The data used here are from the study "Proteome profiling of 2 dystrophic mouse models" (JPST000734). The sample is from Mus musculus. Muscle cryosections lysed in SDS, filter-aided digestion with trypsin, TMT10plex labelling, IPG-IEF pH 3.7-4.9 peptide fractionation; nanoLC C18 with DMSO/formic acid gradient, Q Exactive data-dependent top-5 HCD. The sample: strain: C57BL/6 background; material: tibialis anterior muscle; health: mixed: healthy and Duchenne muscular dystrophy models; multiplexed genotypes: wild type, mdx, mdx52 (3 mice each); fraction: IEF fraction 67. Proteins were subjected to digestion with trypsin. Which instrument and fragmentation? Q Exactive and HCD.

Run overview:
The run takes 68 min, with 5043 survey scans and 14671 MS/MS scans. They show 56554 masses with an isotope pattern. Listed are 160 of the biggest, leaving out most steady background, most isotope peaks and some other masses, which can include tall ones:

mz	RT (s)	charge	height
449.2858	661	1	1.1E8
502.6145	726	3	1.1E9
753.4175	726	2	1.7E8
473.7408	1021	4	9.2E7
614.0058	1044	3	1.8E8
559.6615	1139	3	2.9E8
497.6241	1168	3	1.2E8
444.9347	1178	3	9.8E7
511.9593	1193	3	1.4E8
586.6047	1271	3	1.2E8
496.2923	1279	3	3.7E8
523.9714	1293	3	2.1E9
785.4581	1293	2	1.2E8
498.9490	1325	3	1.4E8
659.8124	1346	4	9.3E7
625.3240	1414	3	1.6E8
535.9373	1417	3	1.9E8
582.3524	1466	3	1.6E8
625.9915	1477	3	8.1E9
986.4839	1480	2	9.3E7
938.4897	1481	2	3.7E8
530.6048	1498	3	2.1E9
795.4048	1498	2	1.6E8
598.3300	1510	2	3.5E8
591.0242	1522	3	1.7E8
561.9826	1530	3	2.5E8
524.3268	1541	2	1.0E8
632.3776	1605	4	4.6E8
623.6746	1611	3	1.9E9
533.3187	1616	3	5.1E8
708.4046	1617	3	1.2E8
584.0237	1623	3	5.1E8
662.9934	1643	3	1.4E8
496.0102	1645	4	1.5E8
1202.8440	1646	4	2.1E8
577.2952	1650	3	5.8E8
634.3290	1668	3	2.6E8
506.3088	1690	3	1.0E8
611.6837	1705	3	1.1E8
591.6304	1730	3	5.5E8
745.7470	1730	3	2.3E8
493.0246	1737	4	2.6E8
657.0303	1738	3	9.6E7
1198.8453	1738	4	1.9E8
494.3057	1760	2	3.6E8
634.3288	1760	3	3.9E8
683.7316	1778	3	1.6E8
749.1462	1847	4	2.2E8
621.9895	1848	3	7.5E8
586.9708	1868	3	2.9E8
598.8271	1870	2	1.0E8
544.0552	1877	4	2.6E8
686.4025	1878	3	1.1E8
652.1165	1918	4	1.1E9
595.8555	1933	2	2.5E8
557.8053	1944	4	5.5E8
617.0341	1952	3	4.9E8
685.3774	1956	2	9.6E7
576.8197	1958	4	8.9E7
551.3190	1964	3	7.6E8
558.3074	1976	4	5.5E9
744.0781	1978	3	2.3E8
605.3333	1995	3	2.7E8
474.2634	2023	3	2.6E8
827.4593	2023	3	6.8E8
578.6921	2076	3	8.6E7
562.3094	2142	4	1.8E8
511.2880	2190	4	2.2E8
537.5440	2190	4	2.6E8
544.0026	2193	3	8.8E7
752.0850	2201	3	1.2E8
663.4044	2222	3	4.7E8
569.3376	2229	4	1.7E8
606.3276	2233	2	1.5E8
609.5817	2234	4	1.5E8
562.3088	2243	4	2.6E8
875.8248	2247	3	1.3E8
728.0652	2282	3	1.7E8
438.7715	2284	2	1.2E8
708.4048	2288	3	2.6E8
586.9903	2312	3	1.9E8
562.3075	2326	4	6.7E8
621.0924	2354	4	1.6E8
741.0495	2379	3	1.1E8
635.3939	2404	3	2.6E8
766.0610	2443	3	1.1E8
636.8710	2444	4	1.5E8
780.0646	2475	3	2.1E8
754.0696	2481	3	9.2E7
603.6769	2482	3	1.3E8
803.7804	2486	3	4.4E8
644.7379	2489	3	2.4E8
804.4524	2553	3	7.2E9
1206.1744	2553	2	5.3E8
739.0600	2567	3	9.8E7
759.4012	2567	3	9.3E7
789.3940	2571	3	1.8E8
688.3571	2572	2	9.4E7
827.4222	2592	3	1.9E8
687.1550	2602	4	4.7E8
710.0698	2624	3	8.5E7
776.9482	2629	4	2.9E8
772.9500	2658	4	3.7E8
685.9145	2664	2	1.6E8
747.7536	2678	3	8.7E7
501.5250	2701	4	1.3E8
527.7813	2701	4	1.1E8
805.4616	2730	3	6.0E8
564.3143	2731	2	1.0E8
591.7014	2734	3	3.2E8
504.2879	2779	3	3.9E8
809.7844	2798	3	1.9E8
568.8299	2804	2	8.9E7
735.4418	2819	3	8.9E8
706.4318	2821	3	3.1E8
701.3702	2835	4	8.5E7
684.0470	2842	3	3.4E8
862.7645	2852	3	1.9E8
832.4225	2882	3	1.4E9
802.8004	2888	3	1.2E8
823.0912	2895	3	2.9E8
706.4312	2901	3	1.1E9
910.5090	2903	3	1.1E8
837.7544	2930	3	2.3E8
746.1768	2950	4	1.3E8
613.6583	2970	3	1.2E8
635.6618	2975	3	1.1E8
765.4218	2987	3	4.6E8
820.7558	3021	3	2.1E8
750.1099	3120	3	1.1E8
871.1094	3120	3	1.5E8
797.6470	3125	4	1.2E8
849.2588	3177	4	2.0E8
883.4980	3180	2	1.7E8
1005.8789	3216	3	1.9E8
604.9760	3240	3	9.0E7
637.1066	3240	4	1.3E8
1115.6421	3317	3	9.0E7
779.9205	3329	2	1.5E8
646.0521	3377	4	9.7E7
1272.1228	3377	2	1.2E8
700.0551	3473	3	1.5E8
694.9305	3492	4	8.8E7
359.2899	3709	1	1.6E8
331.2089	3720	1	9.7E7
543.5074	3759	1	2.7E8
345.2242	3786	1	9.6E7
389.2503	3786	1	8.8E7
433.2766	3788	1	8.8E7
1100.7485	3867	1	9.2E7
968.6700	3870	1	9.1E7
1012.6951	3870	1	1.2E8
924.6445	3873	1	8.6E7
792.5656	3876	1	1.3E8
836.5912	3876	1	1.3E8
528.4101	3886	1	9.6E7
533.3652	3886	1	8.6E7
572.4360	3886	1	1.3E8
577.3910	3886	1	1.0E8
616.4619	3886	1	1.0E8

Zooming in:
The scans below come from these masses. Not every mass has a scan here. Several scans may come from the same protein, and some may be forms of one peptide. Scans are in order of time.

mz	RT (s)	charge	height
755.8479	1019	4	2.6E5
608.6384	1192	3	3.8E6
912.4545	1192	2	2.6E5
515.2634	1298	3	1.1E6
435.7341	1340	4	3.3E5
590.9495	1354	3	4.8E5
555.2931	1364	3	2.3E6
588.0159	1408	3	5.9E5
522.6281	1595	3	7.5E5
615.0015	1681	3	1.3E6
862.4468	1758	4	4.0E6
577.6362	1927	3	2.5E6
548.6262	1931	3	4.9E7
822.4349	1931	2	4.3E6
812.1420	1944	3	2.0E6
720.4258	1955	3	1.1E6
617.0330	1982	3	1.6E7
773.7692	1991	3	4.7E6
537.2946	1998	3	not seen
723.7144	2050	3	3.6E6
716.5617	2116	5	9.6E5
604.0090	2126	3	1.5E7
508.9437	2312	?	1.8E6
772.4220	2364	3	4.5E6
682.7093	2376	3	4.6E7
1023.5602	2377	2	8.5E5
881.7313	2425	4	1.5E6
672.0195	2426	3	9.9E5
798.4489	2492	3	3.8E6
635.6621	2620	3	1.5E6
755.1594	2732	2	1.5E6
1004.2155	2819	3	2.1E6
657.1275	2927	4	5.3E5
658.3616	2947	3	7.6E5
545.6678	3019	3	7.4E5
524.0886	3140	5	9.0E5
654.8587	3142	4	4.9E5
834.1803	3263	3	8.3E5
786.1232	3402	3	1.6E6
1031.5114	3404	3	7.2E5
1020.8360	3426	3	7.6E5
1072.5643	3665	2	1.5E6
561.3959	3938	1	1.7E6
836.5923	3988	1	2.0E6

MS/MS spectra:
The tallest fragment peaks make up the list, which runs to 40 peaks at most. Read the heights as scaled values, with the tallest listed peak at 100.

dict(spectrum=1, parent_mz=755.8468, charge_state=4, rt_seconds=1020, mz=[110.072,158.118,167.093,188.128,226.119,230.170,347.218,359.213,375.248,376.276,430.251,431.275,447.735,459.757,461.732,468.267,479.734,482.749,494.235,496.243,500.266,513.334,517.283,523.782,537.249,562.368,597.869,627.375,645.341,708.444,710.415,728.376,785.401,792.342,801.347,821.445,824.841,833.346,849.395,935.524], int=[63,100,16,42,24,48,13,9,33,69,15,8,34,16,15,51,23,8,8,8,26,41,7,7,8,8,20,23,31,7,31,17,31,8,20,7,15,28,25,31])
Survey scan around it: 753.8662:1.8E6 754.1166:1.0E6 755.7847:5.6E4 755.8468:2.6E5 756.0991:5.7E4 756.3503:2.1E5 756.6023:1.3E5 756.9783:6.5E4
Peptide matches:
1. [+229.1629]-EASQM[+15.9949]GHSSSSDTDINEPQM[+15.9949]NHK[+229.1629] - 99%
Interpreted peaks:
ion	m/z
y1	376.276
H immonium	110.072
y6-CH4SO++	468.267
cleaved tag	230.170
y2	513.334
y4-CH4SO	710.415
b6-CH4SO	785.401
y6-CH4SO	935.524
b4	645.341
b14++	833.346
y6++	500.266
b6	849.395
y3	627.375
b5-CH4SO	728.376
b14-NH3++	824.841
b2	430.251
b1	359.213
b8++	537.249
b3	517.283

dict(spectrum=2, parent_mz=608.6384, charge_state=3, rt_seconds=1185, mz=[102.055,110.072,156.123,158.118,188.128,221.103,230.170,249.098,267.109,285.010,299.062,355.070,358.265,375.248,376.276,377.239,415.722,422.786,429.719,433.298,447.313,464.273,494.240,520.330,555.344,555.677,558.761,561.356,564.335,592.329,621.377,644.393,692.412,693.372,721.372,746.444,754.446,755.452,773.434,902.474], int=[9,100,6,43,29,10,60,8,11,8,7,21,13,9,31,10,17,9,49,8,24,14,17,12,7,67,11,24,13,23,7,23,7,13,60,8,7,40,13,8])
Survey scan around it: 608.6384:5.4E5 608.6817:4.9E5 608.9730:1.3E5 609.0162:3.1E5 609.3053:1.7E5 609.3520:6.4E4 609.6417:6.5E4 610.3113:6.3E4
Peptide matches:
1. [+229.1629]-FSQEHEEM[+15.9949]NAK[+229.1629] - 99%
Interpreted peaks:
ion	m/z
H immonium	110.072
cleaved tag	230.170
b4	721.372
b5++	429.719
y1	376.276
y3	561.356
y2	447.313
y4-CH4SO	644.393
b3	592.329
b6++	494.240
b2	464.273
a3	564.335
y5-CH4SO	773.434
a4	693.372
y1-H2O	358.265
b7++	558.761
int(EH)	267.109
b1	377.239
E immonium	102.055
int(EH-H2O)	249.098
y6-CH4SO	902.474

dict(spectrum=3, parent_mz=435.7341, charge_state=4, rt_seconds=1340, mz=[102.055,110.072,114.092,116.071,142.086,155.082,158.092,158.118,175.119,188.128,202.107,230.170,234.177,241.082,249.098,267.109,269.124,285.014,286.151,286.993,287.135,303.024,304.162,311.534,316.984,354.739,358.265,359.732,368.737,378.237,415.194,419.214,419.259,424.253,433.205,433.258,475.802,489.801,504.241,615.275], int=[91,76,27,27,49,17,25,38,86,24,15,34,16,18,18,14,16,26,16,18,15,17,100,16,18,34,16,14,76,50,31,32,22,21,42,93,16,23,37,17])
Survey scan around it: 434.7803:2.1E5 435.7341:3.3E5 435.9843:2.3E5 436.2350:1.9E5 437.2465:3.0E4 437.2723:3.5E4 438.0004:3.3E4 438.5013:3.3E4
Peptide matches: not identified

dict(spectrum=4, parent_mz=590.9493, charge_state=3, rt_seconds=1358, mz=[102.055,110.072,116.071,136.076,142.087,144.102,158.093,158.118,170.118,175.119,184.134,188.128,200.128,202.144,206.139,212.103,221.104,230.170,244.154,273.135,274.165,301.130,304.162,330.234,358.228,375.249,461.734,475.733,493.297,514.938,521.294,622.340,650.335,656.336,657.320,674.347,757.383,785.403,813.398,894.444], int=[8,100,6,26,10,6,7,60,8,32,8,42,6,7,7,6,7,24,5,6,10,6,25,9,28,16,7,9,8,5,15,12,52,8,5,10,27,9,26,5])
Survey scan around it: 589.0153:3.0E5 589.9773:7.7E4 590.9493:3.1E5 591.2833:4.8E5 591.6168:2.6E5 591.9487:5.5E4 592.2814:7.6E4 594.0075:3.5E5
Peptide matches:
1. [+229.1629]-QYEYHM[+15.9949]QLEER - 99%
Interpreted peaks:
ion	m/z
H immonium	110.072
b3	650.335
y1	175.119
b1	358.228
y6-CH4SO	757.383
b4	813.398
Y immonium	136.076
y2	304.162
cleaved tag	230.170
b2	521.294
a3	622.340
y5	674.347
a4	785.403
b5++	475.733
a1	330.234
a2	493.297
y5-H2O	656.336
E immonium	102.055
y1-NH3	158.093
int(YH)	301.130
int(YH-CO)	273.135
y7-CH4SO	894.444
y5-NH3	657.320

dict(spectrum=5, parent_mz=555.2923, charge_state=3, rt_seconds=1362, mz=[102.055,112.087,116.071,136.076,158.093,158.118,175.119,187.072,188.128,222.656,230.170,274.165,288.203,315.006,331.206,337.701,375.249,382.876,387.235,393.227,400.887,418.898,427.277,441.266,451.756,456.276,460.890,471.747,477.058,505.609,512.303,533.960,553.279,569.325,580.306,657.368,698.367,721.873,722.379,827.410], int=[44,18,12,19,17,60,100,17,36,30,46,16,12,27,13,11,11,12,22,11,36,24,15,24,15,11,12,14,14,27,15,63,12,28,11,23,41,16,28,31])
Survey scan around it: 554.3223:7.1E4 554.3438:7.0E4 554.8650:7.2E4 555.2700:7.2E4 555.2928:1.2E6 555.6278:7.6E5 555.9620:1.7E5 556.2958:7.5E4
Peptide matches:
1. [+229.1629]-M[+15.9949]QAGEEVTELRR - 99%
Interpreted peaks:
ion	m/z
y1	175.119
precursor-CH4SO+++	533.960
cleaved tag	230.170
E immonium	102.055
b5-CH4SO	698.367
b6-CH4SO	827.410
y3++	222.656
b4-CH4SO	569.325
b2-CH4SO	441.266
y5-NH3	657.368
y6++	387.235
R-NH3 immonium	112.087
y1-NH3	158.093
y3-NH3	427.277
y7++	451.756
b3-CH4SO	512.303
y10++	580.306
y5++	337.701

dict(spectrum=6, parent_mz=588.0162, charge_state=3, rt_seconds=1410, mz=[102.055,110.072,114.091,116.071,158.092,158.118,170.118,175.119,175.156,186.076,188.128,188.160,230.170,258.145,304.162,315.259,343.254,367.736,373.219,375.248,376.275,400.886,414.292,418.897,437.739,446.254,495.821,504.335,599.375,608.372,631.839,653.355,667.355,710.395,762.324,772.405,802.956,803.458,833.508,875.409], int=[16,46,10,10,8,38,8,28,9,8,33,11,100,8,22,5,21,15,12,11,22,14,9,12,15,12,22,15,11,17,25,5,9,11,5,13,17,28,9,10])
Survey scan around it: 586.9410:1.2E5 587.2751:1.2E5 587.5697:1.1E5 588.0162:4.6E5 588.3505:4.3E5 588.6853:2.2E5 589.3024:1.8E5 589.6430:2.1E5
Peptide matches:
1. [+229.1629]-LANEDK[+229.1629]EQK[+229.1629] - 99%
Interpreted peaks:
ion	m/z
cleaved tag	230.170
y1	376.275
y4++	495.821
b1	343.254
E immonium	102.055
y2	504.335
b5	772.405
y8++	710.395
b2	414.292
a1	315.259

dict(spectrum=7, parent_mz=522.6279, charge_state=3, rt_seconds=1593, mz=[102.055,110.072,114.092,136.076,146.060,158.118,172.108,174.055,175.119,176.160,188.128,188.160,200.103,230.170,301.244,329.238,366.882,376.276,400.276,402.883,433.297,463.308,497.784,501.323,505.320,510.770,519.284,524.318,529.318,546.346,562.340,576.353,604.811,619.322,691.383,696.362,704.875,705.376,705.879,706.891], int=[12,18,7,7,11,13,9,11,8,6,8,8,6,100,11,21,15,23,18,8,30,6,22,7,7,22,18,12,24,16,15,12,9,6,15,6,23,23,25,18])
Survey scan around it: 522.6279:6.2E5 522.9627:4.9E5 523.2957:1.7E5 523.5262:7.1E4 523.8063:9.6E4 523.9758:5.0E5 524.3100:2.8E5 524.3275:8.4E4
Peptide matches:
1. [+229.1629]-VAEW[+3.9949]REEGK[+229.1629] - 90%
Interpreted peaks:
ion	m/z
cleaved tag	230.170
y2	433.297
b3	529.318
y1	376.276
y6-NH3++	510.770
b1	329.238
b2	400.276
y6++	519.284
y3	562.340
y4	691.383
E immonium	102.055
a1	301.244
a3	501.323
y8++	619.322

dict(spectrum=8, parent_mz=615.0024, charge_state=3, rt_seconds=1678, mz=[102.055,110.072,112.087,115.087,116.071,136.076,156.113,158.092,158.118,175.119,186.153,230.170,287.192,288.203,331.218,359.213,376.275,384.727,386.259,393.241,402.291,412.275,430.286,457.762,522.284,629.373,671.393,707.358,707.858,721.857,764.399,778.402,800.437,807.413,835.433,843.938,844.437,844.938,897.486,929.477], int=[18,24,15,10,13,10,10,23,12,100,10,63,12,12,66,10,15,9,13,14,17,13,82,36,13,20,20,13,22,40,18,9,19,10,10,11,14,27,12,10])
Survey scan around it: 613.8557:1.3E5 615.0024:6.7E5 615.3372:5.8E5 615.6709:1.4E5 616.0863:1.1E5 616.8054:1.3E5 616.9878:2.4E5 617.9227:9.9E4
Peptide matches:
1. [+229.1629]-TVPSGEEERNNILR - 99%
Interpreted peaks:
ion	m/z
y1	175.119
b2	430.286
b1	331.218
cleaved tag	230.170
b11++	721.857
y7++	457.762
y1-NH3	158.092
y12++ isotope	707.858
b5	671.393
y5	629.373
b6	800.437
E immonium	102.055
a2	402.291
R-NH3 immonium	112.087
y6++	393.241
b2-H2O	412.275
y8++	522.284
y12++	707.358
y2	288.203
y7-NH3	897.486
b7	929.477
b12++	778.402
y6-NH3++	384.727

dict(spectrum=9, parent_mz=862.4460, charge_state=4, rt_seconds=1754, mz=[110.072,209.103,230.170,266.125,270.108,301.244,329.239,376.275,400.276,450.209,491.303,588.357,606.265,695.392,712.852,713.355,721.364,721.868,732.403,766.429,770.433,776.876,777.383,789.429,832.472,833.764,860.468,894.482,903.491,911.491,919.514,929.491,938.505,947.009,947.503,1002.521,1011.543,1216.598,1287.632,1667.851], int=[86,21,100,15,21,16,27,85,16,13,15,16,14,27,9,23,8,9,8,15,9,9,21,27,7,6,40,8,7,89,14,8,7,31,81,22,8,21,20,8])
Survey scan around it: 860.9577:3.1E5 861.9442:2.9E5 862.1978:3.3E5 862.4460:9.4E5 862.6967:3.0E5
Peptide matches:
1. [+229.1629]-VASTGSGASPGDAHQAPGEK[+229.1629]GTEQAGFDK[+229.1629] at M+2 - 95%
Interpreted peaks:
ion	m/z
cleaved tag	230.170
y13++	911.491
H immonium	110.072
y1	376.275
b9	947.503
b8	860.468
y14++	947.009
b1	329.239
y4	695.392
b7	789.429
b14++ isotope	713.355
y15-NH3++	1002.521
b15++ isotope	777.383
int(PGD)	270.108
b12	1216.598
int(AH)	209.103
b13	1287.632
a1	301.244
b4	588.357
b2	400.276
y5	766.429
y2	491.303
int(HQ)	266.125
int(PGDAHQ)	606.265
b14++	712.852
b15++	776.876
b9-H2O	929.491
y6	894.482
b6	732.403
a8	832.472

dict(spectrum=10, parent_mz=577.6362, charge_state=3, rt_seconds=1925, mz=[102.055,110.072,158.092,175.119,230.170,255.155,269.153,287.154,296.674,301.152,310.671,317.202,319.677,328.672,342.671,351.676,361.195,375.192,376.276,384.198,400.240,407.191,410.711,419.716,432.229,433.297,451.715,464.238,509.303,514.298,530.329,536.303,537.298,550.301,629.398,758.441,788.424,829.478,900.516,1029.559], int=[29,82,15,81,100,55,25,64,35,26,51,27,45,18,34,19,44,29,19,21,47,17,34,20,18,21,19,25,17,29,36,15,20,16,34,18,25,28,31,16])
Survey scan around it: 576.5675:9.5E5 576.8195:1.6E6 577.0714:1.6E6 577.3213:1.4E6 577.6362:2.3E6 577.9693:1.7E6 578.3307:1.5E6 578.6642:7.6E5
Peptide matches:
1. [+229.1629]-SM[+15.9949]HTEAAEVLLER - 99%
Interpreted peaks:
ion	m/z
cleaved tag	230.170
H immonium	110.072
y1	175.119
b2-CH4SO	400.240
y4	530.329
y5	629.398
b4-H2O++	342.671
y8	900.516
E immonium	102.055
y7	829.478
b1	317.202
b3++	301.152
b2	464.238
b3-CH4SO	537.298
b6++	451.715
b4++	351.676
y6	758.441
b5-H2O++	407.191
y9	1029.559
y1-NH3	158.092

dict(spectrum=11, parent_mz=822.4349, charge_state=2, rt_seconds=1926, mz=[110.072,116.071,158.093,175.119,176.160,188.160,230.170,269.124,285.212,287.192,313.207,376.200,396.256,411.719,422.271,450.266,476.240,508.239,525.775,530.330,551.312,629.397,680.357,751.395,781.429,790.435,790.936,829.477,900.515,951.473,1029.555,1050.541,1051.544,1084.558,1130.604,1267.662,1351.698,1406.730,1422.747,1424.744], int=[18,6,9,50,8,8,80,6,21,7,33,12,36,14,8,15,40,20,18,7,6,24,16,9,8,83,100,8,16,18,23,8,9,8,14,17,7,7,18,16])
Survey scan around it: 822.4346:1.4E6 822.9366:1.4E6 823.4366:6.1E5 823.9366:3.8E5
Relative to scan 10, the neutral mass is about 87.03 Da lighter. Recurring here: scan 10's y1, y4, y5, y7, y8 and y9.
Peptide matches:
1. [+229.1629]-M[+15.9949]HTEAAEVLLER - 99%
Interpreted peaks:
ion	m/z
precursor-CH4SO++ isotope	790.936
precursor-CH4SO++	790.435
cleaved tag	230.170
y1	175.119
y5	629.397
y9	1029.555
b7++	508.239
H immonium	110.072
b7-CH4SO	951.473
y11	1267.662
y8	900.515
b4-CH4SO	680.357
b2-CH4SO	450.266
y10	1130.604
y1-NH3	158.093
b8-CH4SO isotope	1051.544
b5-CH4SO	751.395
y7	829.477
b8-CH4SO	1050.541
y4	530.330
b3-CH4SO	551.312

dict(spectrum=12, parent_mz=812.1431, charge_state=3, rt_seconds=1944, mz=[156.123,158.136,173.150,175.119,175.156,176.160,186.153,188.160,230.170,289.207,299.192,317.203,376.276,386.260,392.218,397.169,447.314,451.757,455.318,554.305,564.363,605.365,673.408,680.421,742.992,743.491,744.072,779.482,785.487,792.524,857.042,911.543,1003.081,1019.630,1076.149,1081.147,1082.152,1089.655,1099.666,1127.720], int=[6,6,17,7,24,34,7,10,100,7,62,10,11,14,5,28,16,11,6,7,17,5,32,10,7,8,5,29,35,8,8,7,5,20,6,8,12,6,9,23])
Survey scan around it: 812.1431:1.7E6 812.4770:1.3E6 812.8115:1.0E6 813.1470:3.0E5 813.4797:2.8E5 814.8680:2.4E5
Peptide matches:
1. [+229.1629]-S[+79.9663]PVEEVK[+229.1629]PK[+229.1629]PEAK[+229.1629] - 99%
Interpreted peaks:
ion	m/z
cleaved tag	230.170
y4	673.408
precursor-H3PO4+++	779.482
b1	397.169
y6	1127.720
y12++	1019.630
y6++	564.363
y2	447.314
y1	376.276
y7++ isotope	743.491
y8++	792.524
y9++	857.042
y7++	742.992
int(PVEEVK[+229.1629])	911.543
b7-H3PO4++	605.365

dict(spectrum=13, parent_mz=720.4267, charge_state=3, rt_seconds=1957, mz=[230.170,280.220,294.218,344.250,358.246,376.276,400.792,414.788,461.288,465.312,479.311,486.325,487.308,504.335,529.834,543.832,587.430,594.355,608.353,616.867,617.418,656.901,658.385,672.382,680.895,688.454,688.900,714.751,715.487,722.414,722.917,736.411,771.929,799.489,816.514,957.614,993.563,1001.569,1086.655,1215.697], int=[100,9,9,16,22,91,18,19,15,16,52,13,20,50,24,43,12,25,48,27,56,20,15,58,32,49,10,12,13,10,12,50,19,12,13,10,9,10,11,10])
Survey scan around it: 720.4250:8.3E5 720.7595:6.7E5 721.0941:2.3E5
Peptide matches:
1. [+229.1629]-K[+229.1629]QLEEEQQALQK[+229.1629] - 99%
Interpreted peaks:
ion	m/z
cleaved tag	230.170
y1	376.276
b7++	672.382
y3	617.418
b4++	479.311
b8++	736.411
y2	504.335
y4	688.454
b6++	608.353
b5++	543.832
b2++	358.246
y2-NH3	487.308
b9++	771.929
b3++	414.788
y5	816.514
y2-H2O	486.325
b2	715.487
precursor-NH3+++	714.751
y5-NH3	799.489
b1	587.430
b5	1086.655
b6	1215.697
b4	957.614
b1++	294.218

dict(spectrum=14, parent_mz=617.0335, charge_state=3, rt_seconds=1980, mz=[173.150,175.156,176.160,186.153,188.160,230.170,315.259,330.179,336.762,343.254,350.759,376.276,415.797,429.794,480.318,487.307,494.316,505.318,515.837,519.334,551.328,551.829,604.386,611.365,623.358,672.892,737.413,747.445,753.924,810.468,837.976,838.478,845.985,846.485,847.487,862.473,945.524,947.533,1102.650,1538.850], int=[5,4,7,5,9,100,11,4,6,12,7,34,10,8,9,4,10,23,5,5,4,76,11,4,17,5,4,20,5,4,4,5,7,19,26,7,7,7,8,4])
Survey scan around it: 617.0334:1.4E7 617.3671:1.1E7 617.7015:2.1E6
Peptide matches:
1. [+229.1629]-LK[+229.1629]GTEDE[+14.0157]VEK[+229.1629] - 90%
Interpreted peaks:
ion	m/z
cleaved tag	230.170
b6++	551.829
y1	376.276
y2	505.318
y4	747.445
b7++	623.358
b1	343.254
y3	604.386
a1	315.259
b5++	494.316
b6	1102.650
b4++	429.794
b2++	350.759
y5	862.473
y9++	753.924
b8++	672.892
y2-H2O	487.307
b9++	737.413

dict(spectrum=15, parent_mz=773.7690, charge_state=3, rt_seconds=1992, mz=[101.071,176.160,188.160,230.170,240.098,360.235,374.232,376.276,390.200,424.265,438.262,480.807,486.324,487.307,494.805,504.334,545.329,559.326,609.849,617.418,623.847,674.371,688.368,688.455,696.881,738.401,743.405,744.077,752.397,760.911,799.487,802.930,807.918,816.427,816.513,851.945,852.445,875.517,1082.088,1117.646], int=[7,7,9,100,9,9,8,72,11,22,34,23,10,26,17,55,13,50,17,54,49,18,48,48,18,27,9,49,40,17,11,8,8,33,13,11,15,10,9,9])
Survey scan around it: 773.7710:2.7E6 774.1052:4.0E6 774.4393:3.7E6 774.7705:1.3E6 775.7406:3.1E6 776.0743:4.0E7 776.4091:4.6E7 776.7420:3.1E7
Against scan 13, this peptide measures about 160.03 Da heavier. The peaks in common include scan 13's y1, y2, y3, y4 and y5. Shifted by that mass, divided by the ion's charge: scan 13's b1++ to 374.232 (b2++ here), b2 to 875.517 (b3 here), b2++ to 438.262 (b3++ here), b3++ to 494.805 (b4++ here), b4 to 1117.646 (b5 here).
Peptide matches:
1. [+229.1629]-C[+57.0215]K[+229.1629]QLEEEQQALQK[+229.1629] - 99%
Interpreted peaks:
ion	m/z
cleaved tag	230.170
y1	376.276
y2	504.334
y3	617.418
b5++	559.326
b6++	623.847
y4	688.455
b7++	688.368
b8++	752.397
b3++	438.262
b9++	816.427
y2-NH3	487.307
b4++	494.805
b10++ isotope	852.445
y5	816.513
b10++	851.945
y5-NH3	799.487
b1	390.200
y2-H2O	486.324
b3	875.517
b5	1117.646
b9-NH3++	807.918
b2++	374.232
Q immonium	101.071

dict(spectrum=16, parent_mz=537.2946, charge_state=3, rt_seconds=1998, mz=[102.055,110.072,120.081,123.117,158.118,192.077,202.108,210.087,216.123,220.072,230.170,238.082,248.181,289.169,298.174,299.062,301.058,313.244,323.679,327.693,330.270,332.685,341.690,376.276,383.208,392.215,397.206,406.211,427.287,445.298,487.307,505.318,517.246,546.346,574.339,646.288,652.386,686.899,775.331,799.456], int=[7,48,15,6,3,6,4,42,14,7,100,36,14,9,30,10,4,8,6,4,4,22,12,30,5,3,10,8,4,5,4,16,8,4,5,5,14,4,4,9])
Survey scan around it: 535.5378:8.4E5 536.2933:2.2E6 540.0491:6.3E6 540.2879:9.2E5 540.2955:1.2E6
Peptide matches:
1. [+229.1629]-HK[+100.0160]SEFFEK[+229.1629] - 85%
2. something unlisted - 15%
Interpreted peaks:
ion	m/z
cleaved tag	230.170
H immonium	110.072
y1	376.276
b2++	298.174
b3-H2O++	332.685
y2	505.318
F immonium	120.081
y3	652.386
b3++	341.690
b4-H2O++	397.206
y4	799.456
b2-H2O++	289.169
b4++	406.211
E immonium	102.055
y2-H2O	487.307

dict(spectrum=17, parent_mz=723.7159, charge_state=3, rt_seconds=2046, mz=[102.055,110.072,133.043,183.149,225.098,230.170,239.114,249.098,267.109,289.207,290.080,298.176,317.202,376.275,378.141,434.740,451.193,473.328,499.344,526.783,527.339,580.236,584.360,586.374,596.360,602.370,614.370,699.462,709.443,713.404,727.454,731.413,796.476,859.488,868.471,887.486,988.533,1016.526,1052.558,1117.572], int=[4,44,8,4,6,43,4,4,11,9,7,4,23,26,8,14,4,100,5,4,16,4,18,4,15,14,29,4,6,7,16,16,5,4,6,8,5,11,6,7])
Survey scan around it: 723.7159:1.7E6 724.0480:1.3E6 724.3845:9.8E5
Peptide matches:
1. [+229.1629]-SPISLC[+57.0215]ETPSHEEPK[+229.1629] - 99%
Interpreted peaks:
ion	m/z
y2	473.328
H immonium	110.072
cleaved tag	230.170
b4	614.370
y1	376.275
b1	317.202
y3-H2O	584.360
b3	527.339
b5	727.454
y4	731.413
b4-H2O	596.360
y5++	434.740
y3	602.370
b7	1016.526
int(HE)	267.109
a1	289.207
C(cam) immonium	133.043
b6	887.486
b8	1117.572
y4-H2O	713.404
int(C[+57.0215]E)	290.080
b5-H2O	709.443
y7	1052.558
y5	868.471
int(SH)	225.098
a7	988.533
a3	499.344
E immonium	102.055
int(PIS)	298.176
a5	699.462
int(PSHEE)	580.236
int(HE-H2O)	249.098
a6	859.488
int(PSHE)	451.193
int(HE-CO)	239.114
y7++	526.783
a4	586.374

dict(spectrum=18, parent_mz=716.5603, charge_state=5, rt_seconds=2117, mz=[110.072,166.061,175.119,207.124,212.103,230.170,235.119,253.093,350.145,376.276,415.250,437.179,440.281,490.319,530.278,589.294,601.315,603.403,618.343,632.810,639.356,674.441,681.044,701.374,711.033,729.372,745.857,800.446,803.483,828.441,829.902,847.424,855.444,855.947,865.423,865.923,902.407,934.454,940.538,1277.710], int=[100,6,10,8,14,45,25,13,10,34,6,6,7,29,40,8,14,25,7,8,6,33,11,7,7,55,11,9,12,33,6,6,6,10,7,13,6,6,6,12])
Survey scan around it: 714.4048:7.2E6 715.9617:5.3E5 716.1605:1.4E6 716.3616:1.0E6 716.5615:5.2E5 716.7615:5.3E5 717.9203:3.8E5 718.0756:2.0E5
Peptide matches:
1. [+229.1629]-NADAQVPHDSPEPAAHPNLC[+57.0215]GIDHEALNK[+229.1629] at M+3 - 85%
2. [+229.1629]-NADAQVPHDSPEPAAHPN[+0.9840]LC[+57.0215]GIDHEALNK[+229.1629] at M+2 - 15%
Interpreted peaks under the best match:
ion	m/z
H immonium	110.072
b5	729.372
cleaved tag	230.170
b3	530.278
y1	376.276
b6	828.441
y4	674.441
y2	490.319
y3	603.403
int(PH)	235.119
b4	601.315
int(PN)	212.103
b15++ isotope	865.923
int(HD)	253.093
y5	803.483
b12++	745.857
y13++ isotope	855.947
int(PHD)	350.145
a6	800.446
int(PH-CO)	207.124
b9++	589.294
b10++	632.810
b15++	865.423
a5	701.374
b2	415.250
y13++	855.444
b14++	829.902
int(PHDS)	437.179
y6	940.538

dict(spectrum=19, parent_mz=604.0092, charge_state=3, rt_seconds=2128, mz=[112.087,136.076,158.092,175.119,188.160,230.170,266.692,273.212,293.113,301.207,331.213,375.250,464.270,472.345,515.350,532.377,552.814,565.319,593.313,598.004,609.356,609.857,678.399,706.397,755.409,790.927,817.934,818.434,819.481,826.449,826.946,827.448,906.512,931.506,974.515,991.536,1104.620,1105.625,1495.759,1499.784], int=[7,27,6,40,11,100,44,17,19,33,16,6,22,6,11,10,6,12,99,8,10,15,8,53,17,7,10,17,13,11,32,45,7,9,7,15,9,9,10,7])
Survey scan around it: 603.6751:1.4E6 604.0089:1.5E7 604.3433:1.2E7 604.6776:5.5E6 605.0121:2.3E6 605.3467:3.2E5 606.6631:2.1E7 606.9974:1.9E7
Peptide matches:
1. [+229.1629]-AYEILSNEEK[+229.1629]R - 99%
Interpreted peaks:
ion	m/z
cleaved tag	230.170
b3	593.313
b4	706.397
y2++	266.692
y1	175.119
b1	301.207
Y immonium	136.076
b2	464.270
int(YE)	293.113
a1	273.212
y10++	755.409
y3++	331.213
y8++ isotope	609.857
y6	991.536
b5	819.481
a3	565.319
y2-NH3	515.350
y8++	609.356
y2	532.377
y7 isotope	1105.625
y7	1104.620
a4	678.399
precursor-H2O+++	598.004
y6-NH3	974.515
b6	906.512
R-NH3 immonium	112.087
y7++	552.814
y1-NH3	158.092

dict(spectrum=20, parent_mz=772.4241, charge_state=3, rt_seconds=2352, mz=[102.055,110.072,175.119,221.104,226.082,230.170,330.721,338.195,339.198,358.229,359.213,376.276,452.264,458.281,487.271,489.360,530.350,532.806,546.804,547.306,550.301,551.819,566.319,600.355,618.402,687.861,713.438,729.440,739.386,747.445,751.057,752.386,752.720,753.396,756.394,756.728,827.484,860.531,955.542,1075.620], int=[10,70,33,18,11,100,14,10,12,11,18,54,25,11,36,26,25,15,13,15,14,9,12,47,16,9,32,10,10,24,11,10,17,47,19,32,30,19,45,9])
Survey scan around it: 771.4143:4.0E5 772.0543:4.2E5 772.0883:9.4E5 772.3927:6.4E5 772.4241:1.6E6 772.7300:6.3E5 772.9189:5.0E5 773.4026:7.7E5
Peptide matches:
1. [+229.1629]-QELINQHM[+15.9949]SQIEELK[+229.1629] at M+1 - 99%
Interpreted peaks:
ion	m/z
cleaved tag	230.170
H immonium	110.072
y1	376.276
b3	600.355
b6	955.542
b2	487.271
b4	713.438
b5	827.484
y2	489.360
y4	747.445
y5	860.531
y3	618.402
b7++ isotope	547.306
b7++	546.804
b1	358.229
E immonium	102.055
y4-H2O	729.440
y7	1075.620

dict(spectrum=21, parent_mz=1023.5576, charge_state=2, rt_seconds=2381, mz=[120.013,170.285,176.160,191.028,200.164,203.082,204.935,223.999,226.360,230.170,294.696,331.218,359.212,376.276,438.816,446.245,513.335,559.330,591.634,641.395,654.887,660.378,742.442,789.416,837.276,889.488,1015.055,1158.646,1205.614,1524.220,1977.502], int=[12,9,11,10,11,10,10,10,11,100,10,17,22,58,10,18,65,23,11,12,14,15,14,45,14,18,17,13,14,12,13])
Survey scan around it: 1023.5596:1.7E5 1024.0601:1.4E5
Peptide matches:
1. [+229.1629]-ESLTEVSETVTQHK[+229.1629] - 99%
Interpreted peaks:
ion	m/z
cleaved tag	230.170
y2	513.335
y1	376.276
b5	789.416
b3	559.330
b1	359.212
b2	446.245
a1	331.218
precursor-NH3++	1015.055
b4	660.378
y4	742.442
b9	1205.614
y8	1158.646
y3	641.395

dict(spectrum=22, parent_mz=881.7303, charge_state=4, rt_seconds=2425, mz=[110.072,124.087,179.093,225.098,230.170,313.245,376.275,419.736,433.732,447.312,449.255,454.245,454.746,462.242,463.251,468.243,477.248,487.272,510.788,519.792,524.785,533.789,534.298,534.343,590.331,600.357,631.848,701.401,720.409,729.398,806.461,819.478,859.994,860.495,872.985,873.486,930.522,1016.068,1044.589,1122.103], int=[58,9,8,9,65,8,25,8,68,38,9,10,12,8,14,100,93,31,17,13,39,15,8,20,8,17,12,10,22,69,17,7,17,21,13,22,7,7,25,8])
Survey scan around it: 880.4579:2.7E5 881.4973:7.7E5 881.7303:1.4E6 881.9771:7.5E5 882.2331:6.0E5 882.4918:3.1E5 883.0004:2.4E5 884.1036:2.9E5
Peptide matches:
1. [+229.1629]-AGELEHSLLTPDATTQNNK[+229.1629]PQVGEGTK[+229.1629] at M+1 - 95%
Interpreted peaks:
ion	m/z
b7-H2O++	468.243
b7++	477.248
b5	729.398
b6++	433.732
cleaved tag	230.170
H immonium	110.072
b8-H2O++	524.785
b3	487.272
y8	1044.589
y1	376.275
y5	720.409
y3	534.343
y11-H2O++	806.461
b4	600.357
b8++	533.789
b10-H2O++	631.848
a5	701.401
int(HS)	225.098
y17++	1122.103
b9++	590.331
y15++	1016.068
y6	819.478

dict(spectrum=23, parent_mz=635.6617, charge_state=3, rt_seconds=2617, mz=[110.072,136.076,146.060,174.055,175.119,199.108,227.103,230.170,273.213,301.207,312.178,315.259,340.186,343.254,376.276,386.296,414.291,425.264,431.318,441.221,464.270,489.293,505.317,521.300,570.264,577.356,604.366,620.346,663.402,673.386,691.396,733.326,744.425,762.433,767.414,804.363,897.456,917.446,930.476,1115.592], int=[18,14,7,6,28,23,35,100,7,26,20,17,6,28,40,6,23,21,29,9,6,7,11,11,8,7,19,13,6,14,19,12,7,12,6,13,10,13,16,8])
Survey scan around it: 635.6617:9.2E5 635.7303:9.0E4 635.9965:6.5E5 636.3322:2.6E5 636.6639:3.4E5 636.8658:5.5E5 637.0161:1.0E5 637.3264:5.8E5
Peptide matches:
1. [+229.1629]-AIW[+3.9949]SAPELAYEEHR - 90%
Interpreted peaks:
ion	m/z
cleaved tag	230.170
y1	175.119
b1	301.207
b2	414.291
y2	312.178
b4	691.396
b3	604.366
H immonium	110.072
Y immonium	136.076
b4-H2O	673.386
y6	804.363
y7	917.446
y5	733.326
b5	762.433
y3	441.221
y4	570.264
b5-H2O	744.425
a1	273.213
int(PEL)	340.186
a2	386.296
a4	663.402

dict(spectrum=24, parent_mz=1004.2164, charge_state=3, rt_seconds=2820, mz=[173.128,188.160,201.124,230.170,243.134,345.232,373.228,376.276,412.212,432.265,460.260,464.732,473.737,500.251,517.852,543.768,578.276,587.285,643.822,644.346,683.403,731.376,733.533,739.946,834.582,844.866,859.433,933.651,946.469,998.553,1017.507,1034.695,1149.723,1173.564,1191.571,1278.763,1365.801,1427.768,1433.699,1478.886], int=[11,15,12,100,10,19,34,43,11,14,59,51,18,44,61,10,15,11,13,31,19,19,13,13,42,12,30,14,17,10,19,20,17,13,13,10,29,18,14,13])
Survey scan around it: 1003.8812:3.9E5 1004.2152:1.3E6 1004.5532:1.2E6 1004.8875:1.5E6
Peptide matches:
1. [+229.1629]-E[+14.0157]SPSSQSASSLEVLSEDTVTK[+229.1629]K[+229.1629] - 90%
Interpreted peaks:
ion	m/z
cleaved tag	230.170
y5++	517.852
b2	460.260
y1	376.276
y3	834.582
b1	373.228
b4	644.346
b6	859.433
y8	1365.801
y5	1034.695
y8++	683.403
a1	345.232
b8	1017.507
b5	731.376
b7	946.469
y6	1149.723
a2	432.265
y4	933.651
b12	1433.699
b10-H2O	1173.564
y9	1478.886
y2	733.533
b10	1191.571
y9++	739.946
int(SL)	201.124
int(SL-CO)	173.128
y7	1278.763
int(LE)	243.134

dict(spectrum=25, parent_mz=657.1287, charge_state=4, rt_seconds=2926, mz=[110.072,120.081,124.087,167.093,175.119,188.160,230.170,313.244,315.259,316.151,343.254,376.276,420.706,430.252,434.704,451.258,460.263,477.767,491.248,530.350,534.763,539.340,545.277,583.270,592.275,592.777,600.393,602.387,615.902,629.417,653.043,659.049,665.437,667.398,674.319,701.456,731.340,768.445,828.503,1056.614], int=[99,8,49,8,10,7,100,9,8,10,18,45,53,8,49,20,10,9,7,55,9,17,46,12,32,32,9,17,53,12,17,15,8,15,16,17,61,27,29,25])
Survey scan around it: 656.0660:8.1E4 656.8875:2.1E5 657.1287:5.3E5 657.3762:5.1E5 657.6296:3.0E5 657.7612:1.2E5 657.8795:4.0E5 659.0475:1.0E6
Peptide matches:
1. [+229.1629]-AQ[+0.9840]DEGHLSDIVPFK[+229.1629]VPGK[+229.1629] - 98%
Interpreted peaks:
ion	m/z
cleaved tag	230.170
H immonium	110.072
b5	731.340
y3	530.350
y7++	615.902
b6++	434.704
b3	545.277
y1	376.276
b9++ isotope	592.777
b9++	592.275
int(PFK[+229.1629])	602.387
int(VPFK[+229.1629])	701.456
b4	674.319
y4	629.417
b9-H2O++	583.270
int(LSD)	316.151
b8++	534.763
y8++	665.437
b2	430.252
F immonium	120.081
b7++	491.248

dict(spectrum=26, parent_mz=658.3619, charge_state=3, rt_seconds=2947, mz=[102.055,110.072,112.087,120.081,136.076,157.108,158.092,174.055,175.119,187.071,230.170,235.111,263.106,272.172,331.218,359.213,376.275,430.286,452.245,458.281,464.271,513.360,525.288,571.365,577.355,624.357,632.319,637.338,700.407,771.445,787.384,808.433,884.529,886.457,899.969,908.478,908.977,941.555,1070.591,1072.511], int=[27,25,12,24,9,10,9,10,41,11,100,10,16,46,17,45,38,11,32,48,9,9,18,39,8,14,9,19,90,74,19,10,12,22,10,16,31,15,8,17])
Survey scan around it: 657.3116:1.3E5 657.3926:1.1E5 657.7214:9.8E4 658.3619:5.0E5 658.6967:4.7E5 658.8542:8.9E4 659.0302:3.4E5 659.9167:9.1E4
Peptide matches:
1. [+229.1629]-EVLEALGEVM[+31.9898]VNRPR - 90%
Interpreted peaks:
ion	m/z
cleaved tag	230.170
b4	700.407
b5	771.445
b2	458.281
y2	272.172
b1	359.213
y1	175.119
b3	571.365
y7++	452.245
E immonium	102.055
y7-NH3	886.457
y6-NH3	787.384
y11++	637.338
y4-NH3	525.288
a1	331.218
y9-NH3	1072.511
int(VM[+31.9898])	263.106
b7	941.555
y5-NH3	624.357
R-NH3 immonium	112.087
b6	884.529
int(GE)	187.071
a2	430.286
int(VM[+31.9898]-CO)	235.111
y1-H2O	157.108
y1-NH3	158.092
b8	1070.591

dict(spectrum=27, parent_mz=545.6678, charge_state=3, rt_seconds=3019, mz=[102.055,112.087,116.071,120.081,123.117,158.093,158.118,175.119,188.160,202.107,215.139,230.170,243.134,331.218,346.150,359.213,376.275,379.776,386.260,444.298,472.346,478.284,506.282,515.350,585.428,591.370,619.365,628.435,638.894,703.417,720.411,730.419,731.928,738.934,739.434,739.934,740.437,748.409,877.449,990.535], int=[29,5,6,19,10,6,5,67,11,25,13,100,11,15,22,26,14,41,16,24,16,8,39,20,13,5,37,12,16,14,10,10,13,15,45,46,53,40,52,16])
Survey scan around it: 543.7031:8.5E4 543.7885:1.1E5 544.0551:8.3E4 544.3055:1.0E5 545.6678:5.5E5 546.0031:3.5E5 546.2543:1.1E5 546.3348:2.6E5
Peptide matches:
1. [+229.1629]-EFLEEIIK[+229.1629]R - 99%
Interpreted peaks:
ion	m/z
cleaved tag	230.170
y1	175.119
b5	877.449
y4++	379.776
b4	748.409
b2	506.282
b3	619.365
E immonium	102.055
b1	359.213
y5++	444.298
y2-NH3	515.350
F immonium	120.081
b6	990.535
y8++	638.894
a1	331.218
int(LE-CO)	215.139
y3-NH3	628.435
int(LE)	243.134
a4	720.411
a2	478.284
y1-NH3	158.093
a3	591.370
R-NH3 immonium	112.087

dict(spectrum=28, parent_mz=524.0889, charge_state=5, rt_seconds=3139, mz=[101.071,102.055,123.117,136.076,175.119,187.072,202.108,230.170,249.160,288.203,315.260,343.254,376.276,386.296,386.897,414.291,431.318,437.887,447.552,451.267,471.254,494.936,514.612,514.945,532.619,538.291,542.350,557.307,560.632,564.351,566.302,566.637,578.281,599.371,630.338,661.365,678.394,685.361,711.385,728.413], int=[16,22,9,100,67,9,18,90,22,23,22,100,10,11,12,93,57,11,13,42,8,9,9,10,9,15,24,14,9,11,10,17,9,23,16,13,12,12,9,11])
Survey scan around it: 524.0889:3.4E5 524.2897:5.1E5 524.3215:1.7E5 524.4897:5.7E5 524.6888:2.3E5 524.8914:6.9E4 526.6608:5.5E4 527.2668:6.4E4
Peptide matches:
1. [+229.1629]-LAQGEYIAPEK[+229.1629]IENIYLR and a calcium ion in place of two protons (+37.947 Da), position not fixed by the fragments - 90%
Interpreted peaks:
ion	m/z
b1	343.254
Y immonium	136.076
b2	414.291
cleaved tag	230.170
y1	175.119
y3	451.267
b3	542.350
y2	288.203
b4	599.371
a1	315.260
E immonium	102.055
y13+++	630.338
Q immonium	101.071
y11+++	538.291
y5-NH3	661.365
y5	678.394
y4	564.351
b5	728.413
a2	386.296
y10+++ isotope	514.945
y10+++	514.612
b5-NH3	711.385
int(GE)	187.072

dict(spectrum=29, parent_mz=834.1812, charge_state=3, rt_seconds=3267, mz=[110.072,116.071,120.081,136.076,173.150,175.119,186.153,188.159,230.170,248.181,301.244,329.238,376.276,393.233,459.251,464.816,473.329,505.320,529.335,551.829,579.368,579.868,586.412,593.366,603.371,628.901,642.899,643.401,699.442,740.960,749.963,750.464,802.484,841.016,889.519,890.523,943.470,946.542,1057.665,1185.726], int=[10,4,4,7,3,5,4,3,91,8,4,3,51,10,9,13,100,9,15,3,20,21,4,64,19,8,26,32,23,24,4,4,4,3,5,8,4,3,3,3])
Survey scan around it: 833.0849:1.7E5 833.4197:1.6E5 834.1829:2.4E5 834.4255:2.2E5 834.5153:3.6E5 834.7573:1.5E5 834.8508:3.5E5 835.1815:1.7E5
Peptide matches:
1. [+229.1629]-VK[+229.1629]LEEQVLTISSEIPK[+229.1629] - 99%
Interpreted peaks:
ion	m/z
y2	473.329
cleaved tag	230.170
b6++	593.366
y1	376.276
b7++ isotope	643.401
b7++	642.899
b9-H2O++	740.960
b8++	699.442
b5++	529.335
b4++	464.816
y5-NH3++	393.233
y6	889.519
b9++ isotope	750.464
y3	586.412
y5	802.484
a1	301.244
b9++	749.963
b1	329.238
b6	1185.726
b5	1057.665
b11-H2O++	841.016

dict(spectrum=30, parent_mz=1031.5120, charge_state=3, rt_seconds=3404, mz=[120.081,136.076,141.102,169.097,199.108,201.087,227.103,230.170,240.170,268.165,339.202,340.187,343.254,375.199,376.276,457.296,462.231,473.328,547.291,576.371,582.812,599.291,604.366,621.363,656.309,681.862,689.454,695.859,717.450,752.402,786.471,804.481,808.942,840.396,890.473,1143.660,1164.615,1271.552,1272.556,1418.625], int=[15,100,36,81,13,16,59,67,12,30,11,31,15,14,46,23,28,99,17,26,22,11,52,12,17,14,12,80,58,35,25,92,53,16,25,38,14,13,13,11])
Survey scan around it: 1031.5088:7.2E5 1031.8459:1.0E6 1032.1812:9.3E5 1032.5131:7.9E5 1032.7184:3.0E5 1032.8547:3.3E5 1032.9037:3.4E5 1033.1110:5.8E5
Peptide matches: no confident match

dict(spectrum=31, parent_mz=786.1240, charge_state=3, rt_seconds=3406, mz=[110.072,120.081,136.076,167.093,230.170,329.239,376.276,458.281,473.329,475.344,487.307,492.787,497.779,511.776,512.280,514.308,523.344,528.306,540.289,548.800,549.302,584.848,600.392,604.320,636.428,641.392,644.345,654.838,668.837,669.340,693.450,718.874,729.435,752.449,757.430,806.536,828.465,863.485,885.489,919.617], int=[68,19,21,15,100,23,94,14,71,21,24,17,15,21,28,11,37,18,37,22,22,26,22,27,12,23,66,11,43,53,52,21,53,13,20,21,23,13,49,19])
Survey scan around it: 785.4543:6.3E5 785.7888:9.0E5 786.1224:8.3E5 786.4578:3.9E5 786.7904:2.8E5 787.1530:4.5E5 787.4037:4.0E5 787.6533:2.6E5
Peptide matches:
1. [+229.1629]-VRELEQALLASAEPFPK[+229.1629] - 90%
Interpreted peaks:
ion	m/z
cleaved tag	230.170
y1	376.276
y2	473.329
b8++	584.848
b9++	641.392
b1	329.239
F immonium	120.081
b7++	528.306
b6++	492.787
y14-NH3++	863.485

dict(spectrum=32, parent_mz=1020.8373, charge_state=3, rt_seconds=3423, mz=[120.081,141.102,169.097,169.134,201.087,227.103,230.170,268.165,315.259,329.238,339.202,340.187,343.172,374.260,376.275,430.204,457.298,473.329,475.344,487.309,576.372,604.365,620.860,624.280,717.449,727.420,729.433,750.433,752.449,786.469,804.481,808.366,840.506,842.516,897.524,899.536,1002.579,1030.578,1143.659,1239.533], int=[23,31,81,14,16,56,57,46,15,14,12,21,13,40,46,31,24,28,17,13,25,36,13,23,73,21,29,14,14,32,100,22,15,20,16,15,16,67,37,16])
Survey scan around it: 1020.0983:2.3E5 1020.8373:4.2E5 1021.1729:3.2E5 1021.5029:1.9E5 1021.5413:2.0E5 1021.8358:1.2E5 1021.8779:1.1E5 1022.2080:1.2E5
Peptide matches:
1. [+229.1629]-LNFLSPELPAVAEFSTNETM[+15.9949]GHSAD[-18.0106]R - 35%
2. something unlisted - 65%
Interpreted peaks:
ion	m/z
b5	804.481
int(PA)	169.097
b4	717.449
b7	1030.578
cleaved tag	230.170
int(PE)	227.103
int(PAV)	268.165
b8	1143.659
b3	604.365
b5-H2O	786.469
int(PA-CO)	141.102
y4	430.204
a3	576.372
b2	457.298
y6	624.280
F immonium	120.081
y8-CH4SO	808.366
int(PEL)	340.187
y12-CH4SO	1239.533
int(AE)	201.087
a7	1002.579
a1	315.259
y3	343.172
int(PAVA)	339.202

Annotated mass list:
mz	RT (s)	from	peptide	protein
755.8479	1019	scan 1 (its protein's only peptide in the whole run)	[+229.1629]-EASQM[+15.9949]GHSSSSDTDINEPQM[+15.9949]NHK[+229.1629]	Atrx (rests on one peptide)
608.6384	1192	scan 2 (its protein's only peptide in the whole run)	[+229.1629]-FSQEHEEM[+15.9949]NAK[+229.1629]	Filip1 (rests on one peptide)
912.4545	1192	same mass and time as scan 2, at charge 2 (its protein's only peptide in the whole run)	[+229.1629]-FSQEHEEM[+15.9949]NAK[+229.1629]	Filip1 (rests on one peptide)
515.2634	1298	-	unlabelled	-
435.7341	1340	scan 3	unlabelled	-
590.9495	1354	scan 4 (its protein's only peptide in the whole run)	[+229.1629]-QYEYHM[+15.9949]QLEER	Mad1l1 (rests on one peptide)
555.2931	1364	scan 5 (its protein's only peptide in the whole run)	[+229.1629]-M[+15.9949]QAGEEVTELRR	Rbm26 (rests on one peptide)
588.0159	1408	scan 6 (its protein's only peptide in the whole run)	[+229.1629]-LANEDK[+229.1629]EQK[+229.1629]	Crocc (rests on one peptide)
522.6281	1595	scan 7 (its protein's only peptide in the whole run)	[+229.1629]-VAEW[+3.9949]REEGK[+229.1629]	Ruvbl2 (rests on one peptide)
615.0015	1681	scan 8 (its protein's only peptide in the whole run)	[+229.1629]-TVPSGEEERNNILR	Zfp185 (rests on one peptide)
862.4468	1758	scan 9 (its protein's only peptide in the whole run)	[+229.1629]-VASTGSGASPGDAHQAPGEK[+229.1629]GTEQAGFDK[+229.1629] at M+2	Synm (rests on one peptide)
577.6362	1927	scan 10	[+229.1629]-SM[+15.9949]HTEAAEVLLER	Hibch
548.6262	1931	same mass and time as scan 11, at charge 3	[+229.1629]-M[+15.9949]HTEAAEVLLER	Hibch
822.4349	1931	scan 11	[+229.1629]-M[+15.9949]HTEAAEVLLER	Hibch
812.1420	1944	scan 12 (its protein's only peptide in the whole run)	[+229.1629]-S[+79.9663]PVEEVK[+229.1629]PK[+229.1629]PEAK[+229.1629]	Nefm (rests on one peptide)
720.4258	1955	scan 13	[+229.1629]-K[+229.1629]QLEEEQQALQK[+229.1629]	Tpm2
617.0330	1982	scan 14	[+229.1629]-LK[+229.1629]GTEDE[+14.0157]VEK[+229.1629]	Tpm2
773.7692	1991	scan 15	[+229.1629]-C[+57.0215]K[+229.1629]QLEEEQQALQK[+229.1629]	Tpm2
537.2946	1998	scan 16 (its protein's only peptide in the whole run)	[+229.1629]-HK[+100.0160]SEFFEK[+229.1629]	Armt1 (rests on one peptide)
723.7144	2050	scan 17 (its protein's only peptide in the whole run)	[+229.1629]-SPISLC[+57.0215]ETPSHEEPK[+229.1629]	Palld (rests on one peptide)
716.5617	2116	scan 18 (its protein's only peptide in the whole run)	[+229.1629]-NADAQVPHDSPEPAAHPNLC[+57.0215]GIDHEALNK[+229.1629] at M+3	Rbfa (rests on one peptide)
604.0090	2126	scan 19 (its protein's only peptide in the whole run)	[+229.1629]-AYEILSNEEK[+229.1629]R	Dnajc16 (rests on one peptide)
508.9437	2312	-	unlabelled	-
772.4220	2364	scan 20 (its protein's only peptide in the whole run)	[+229.1629]-QELINQHM[+15.9949]SQIEELK[+229.1629] at M+1	Akap9 (rests on one peptide)
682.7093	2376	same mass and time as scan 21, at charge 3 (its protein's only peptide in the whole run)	[+229.1629]-ESLTEVSETVTQHK[+229.1629]	Rtn4 (rests on one peptide)
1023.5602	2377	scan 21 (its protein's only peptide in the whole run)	[+229.1629]-ESLTEVSETVTQHK[+229.1629]	Rtn4 (rests on one peptide)
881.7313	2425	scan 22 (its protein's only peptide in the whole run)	[+229.1629]-AGELEHSLLTPDATTQNNK[+229.1629]PQVGEGTK[+229.1629] at M+1	Akap13 (rests on one peptide)
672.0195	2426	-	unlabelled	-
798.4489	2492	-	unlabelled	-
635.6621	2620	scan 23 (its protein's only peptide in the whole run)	[+229.1629]-AIW[+3.9949]SAPELAYEEHR	Pm20d2 (rests on one peptide)
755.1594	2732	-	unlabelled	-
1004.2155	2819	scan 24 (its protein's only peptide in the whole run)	[+229.1629]-E[+14.0157]SPSSQSASSLEVLSEDTVTK[+229.1629]K[+229.1629]	Naca (rests on one peptide)
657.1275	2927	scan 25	[+229.1629]-AQ[+0.9840]DEGHLSDIVPFK[+229.1629]VPGK[+229.1629]	Hadhb
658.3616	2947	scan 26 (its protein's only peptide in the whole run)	[+229.1629]-EVLEALGEVM[+31.9898]VNRPR	Abcf1 (rests on one peptide)
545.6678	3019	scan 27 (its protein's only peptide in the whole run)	[+229.1629]-EFLEEIIK[+229.1629]R	Ube3b (rests on one peptide)
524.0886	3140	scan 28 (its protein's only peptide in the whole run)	[+229.1629]-LAQGEYIAPEK[+229.1629]IENIYLR plus a calcium ion in place of two protons (+37.947 Da), site not determined	Acsl1 (rests on one peptide)
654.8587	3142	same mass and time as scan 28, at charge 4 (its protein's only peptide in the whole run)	[+229.1629]-LAQGEYIAPEK[+229.1629]IENIYLR + a calcium ion in place of two protons (+37.947 Da) (site open)	Acsl1 (rests on one peptide)
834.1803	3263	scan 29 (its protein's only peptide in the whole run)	[+229.1629]-VK[+229.1629]LEEQVLTISSEIPK[+229.1629]	Rint1 (rests on one peptide)
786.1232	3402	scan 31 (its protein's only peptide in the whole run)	[+229.1629]-VRELEQALLASAEPFPK[+229.1629]	Akap9 (rests on one peptide)
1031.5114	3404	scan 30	unlabelled	-
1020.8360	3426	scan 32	[+229.1629]-LNFLSPELPAVAEFSTNETM[+15.9949]GHSAD[-18.0106]R (only a guess)	Hadhb, if the peptide is right
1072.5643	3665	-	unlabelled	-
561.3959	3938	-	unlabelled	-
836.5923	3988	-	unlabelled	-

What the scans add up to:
- Scans 10 and 11: 2 peptides of 3-hydroxyisobutyryl-CoA hydrolase, mitochondrial (Hibch, Q8QZS1). These scans cover residues 29-41 of its 385 residues.
- Scans 13, 14 and 15: 3 peptides of Tropomyosin beta chain (Tpm2, P58774). These scans cover residues 36-48 and 50-59 of its 284 residues.
- Scans 20 and 31: 2 peptides of A-kinase anchor protein 9 (Akap9, Q70FJ1). These scans cover residues 429-443 and 2113-2129 of its 3797 residues.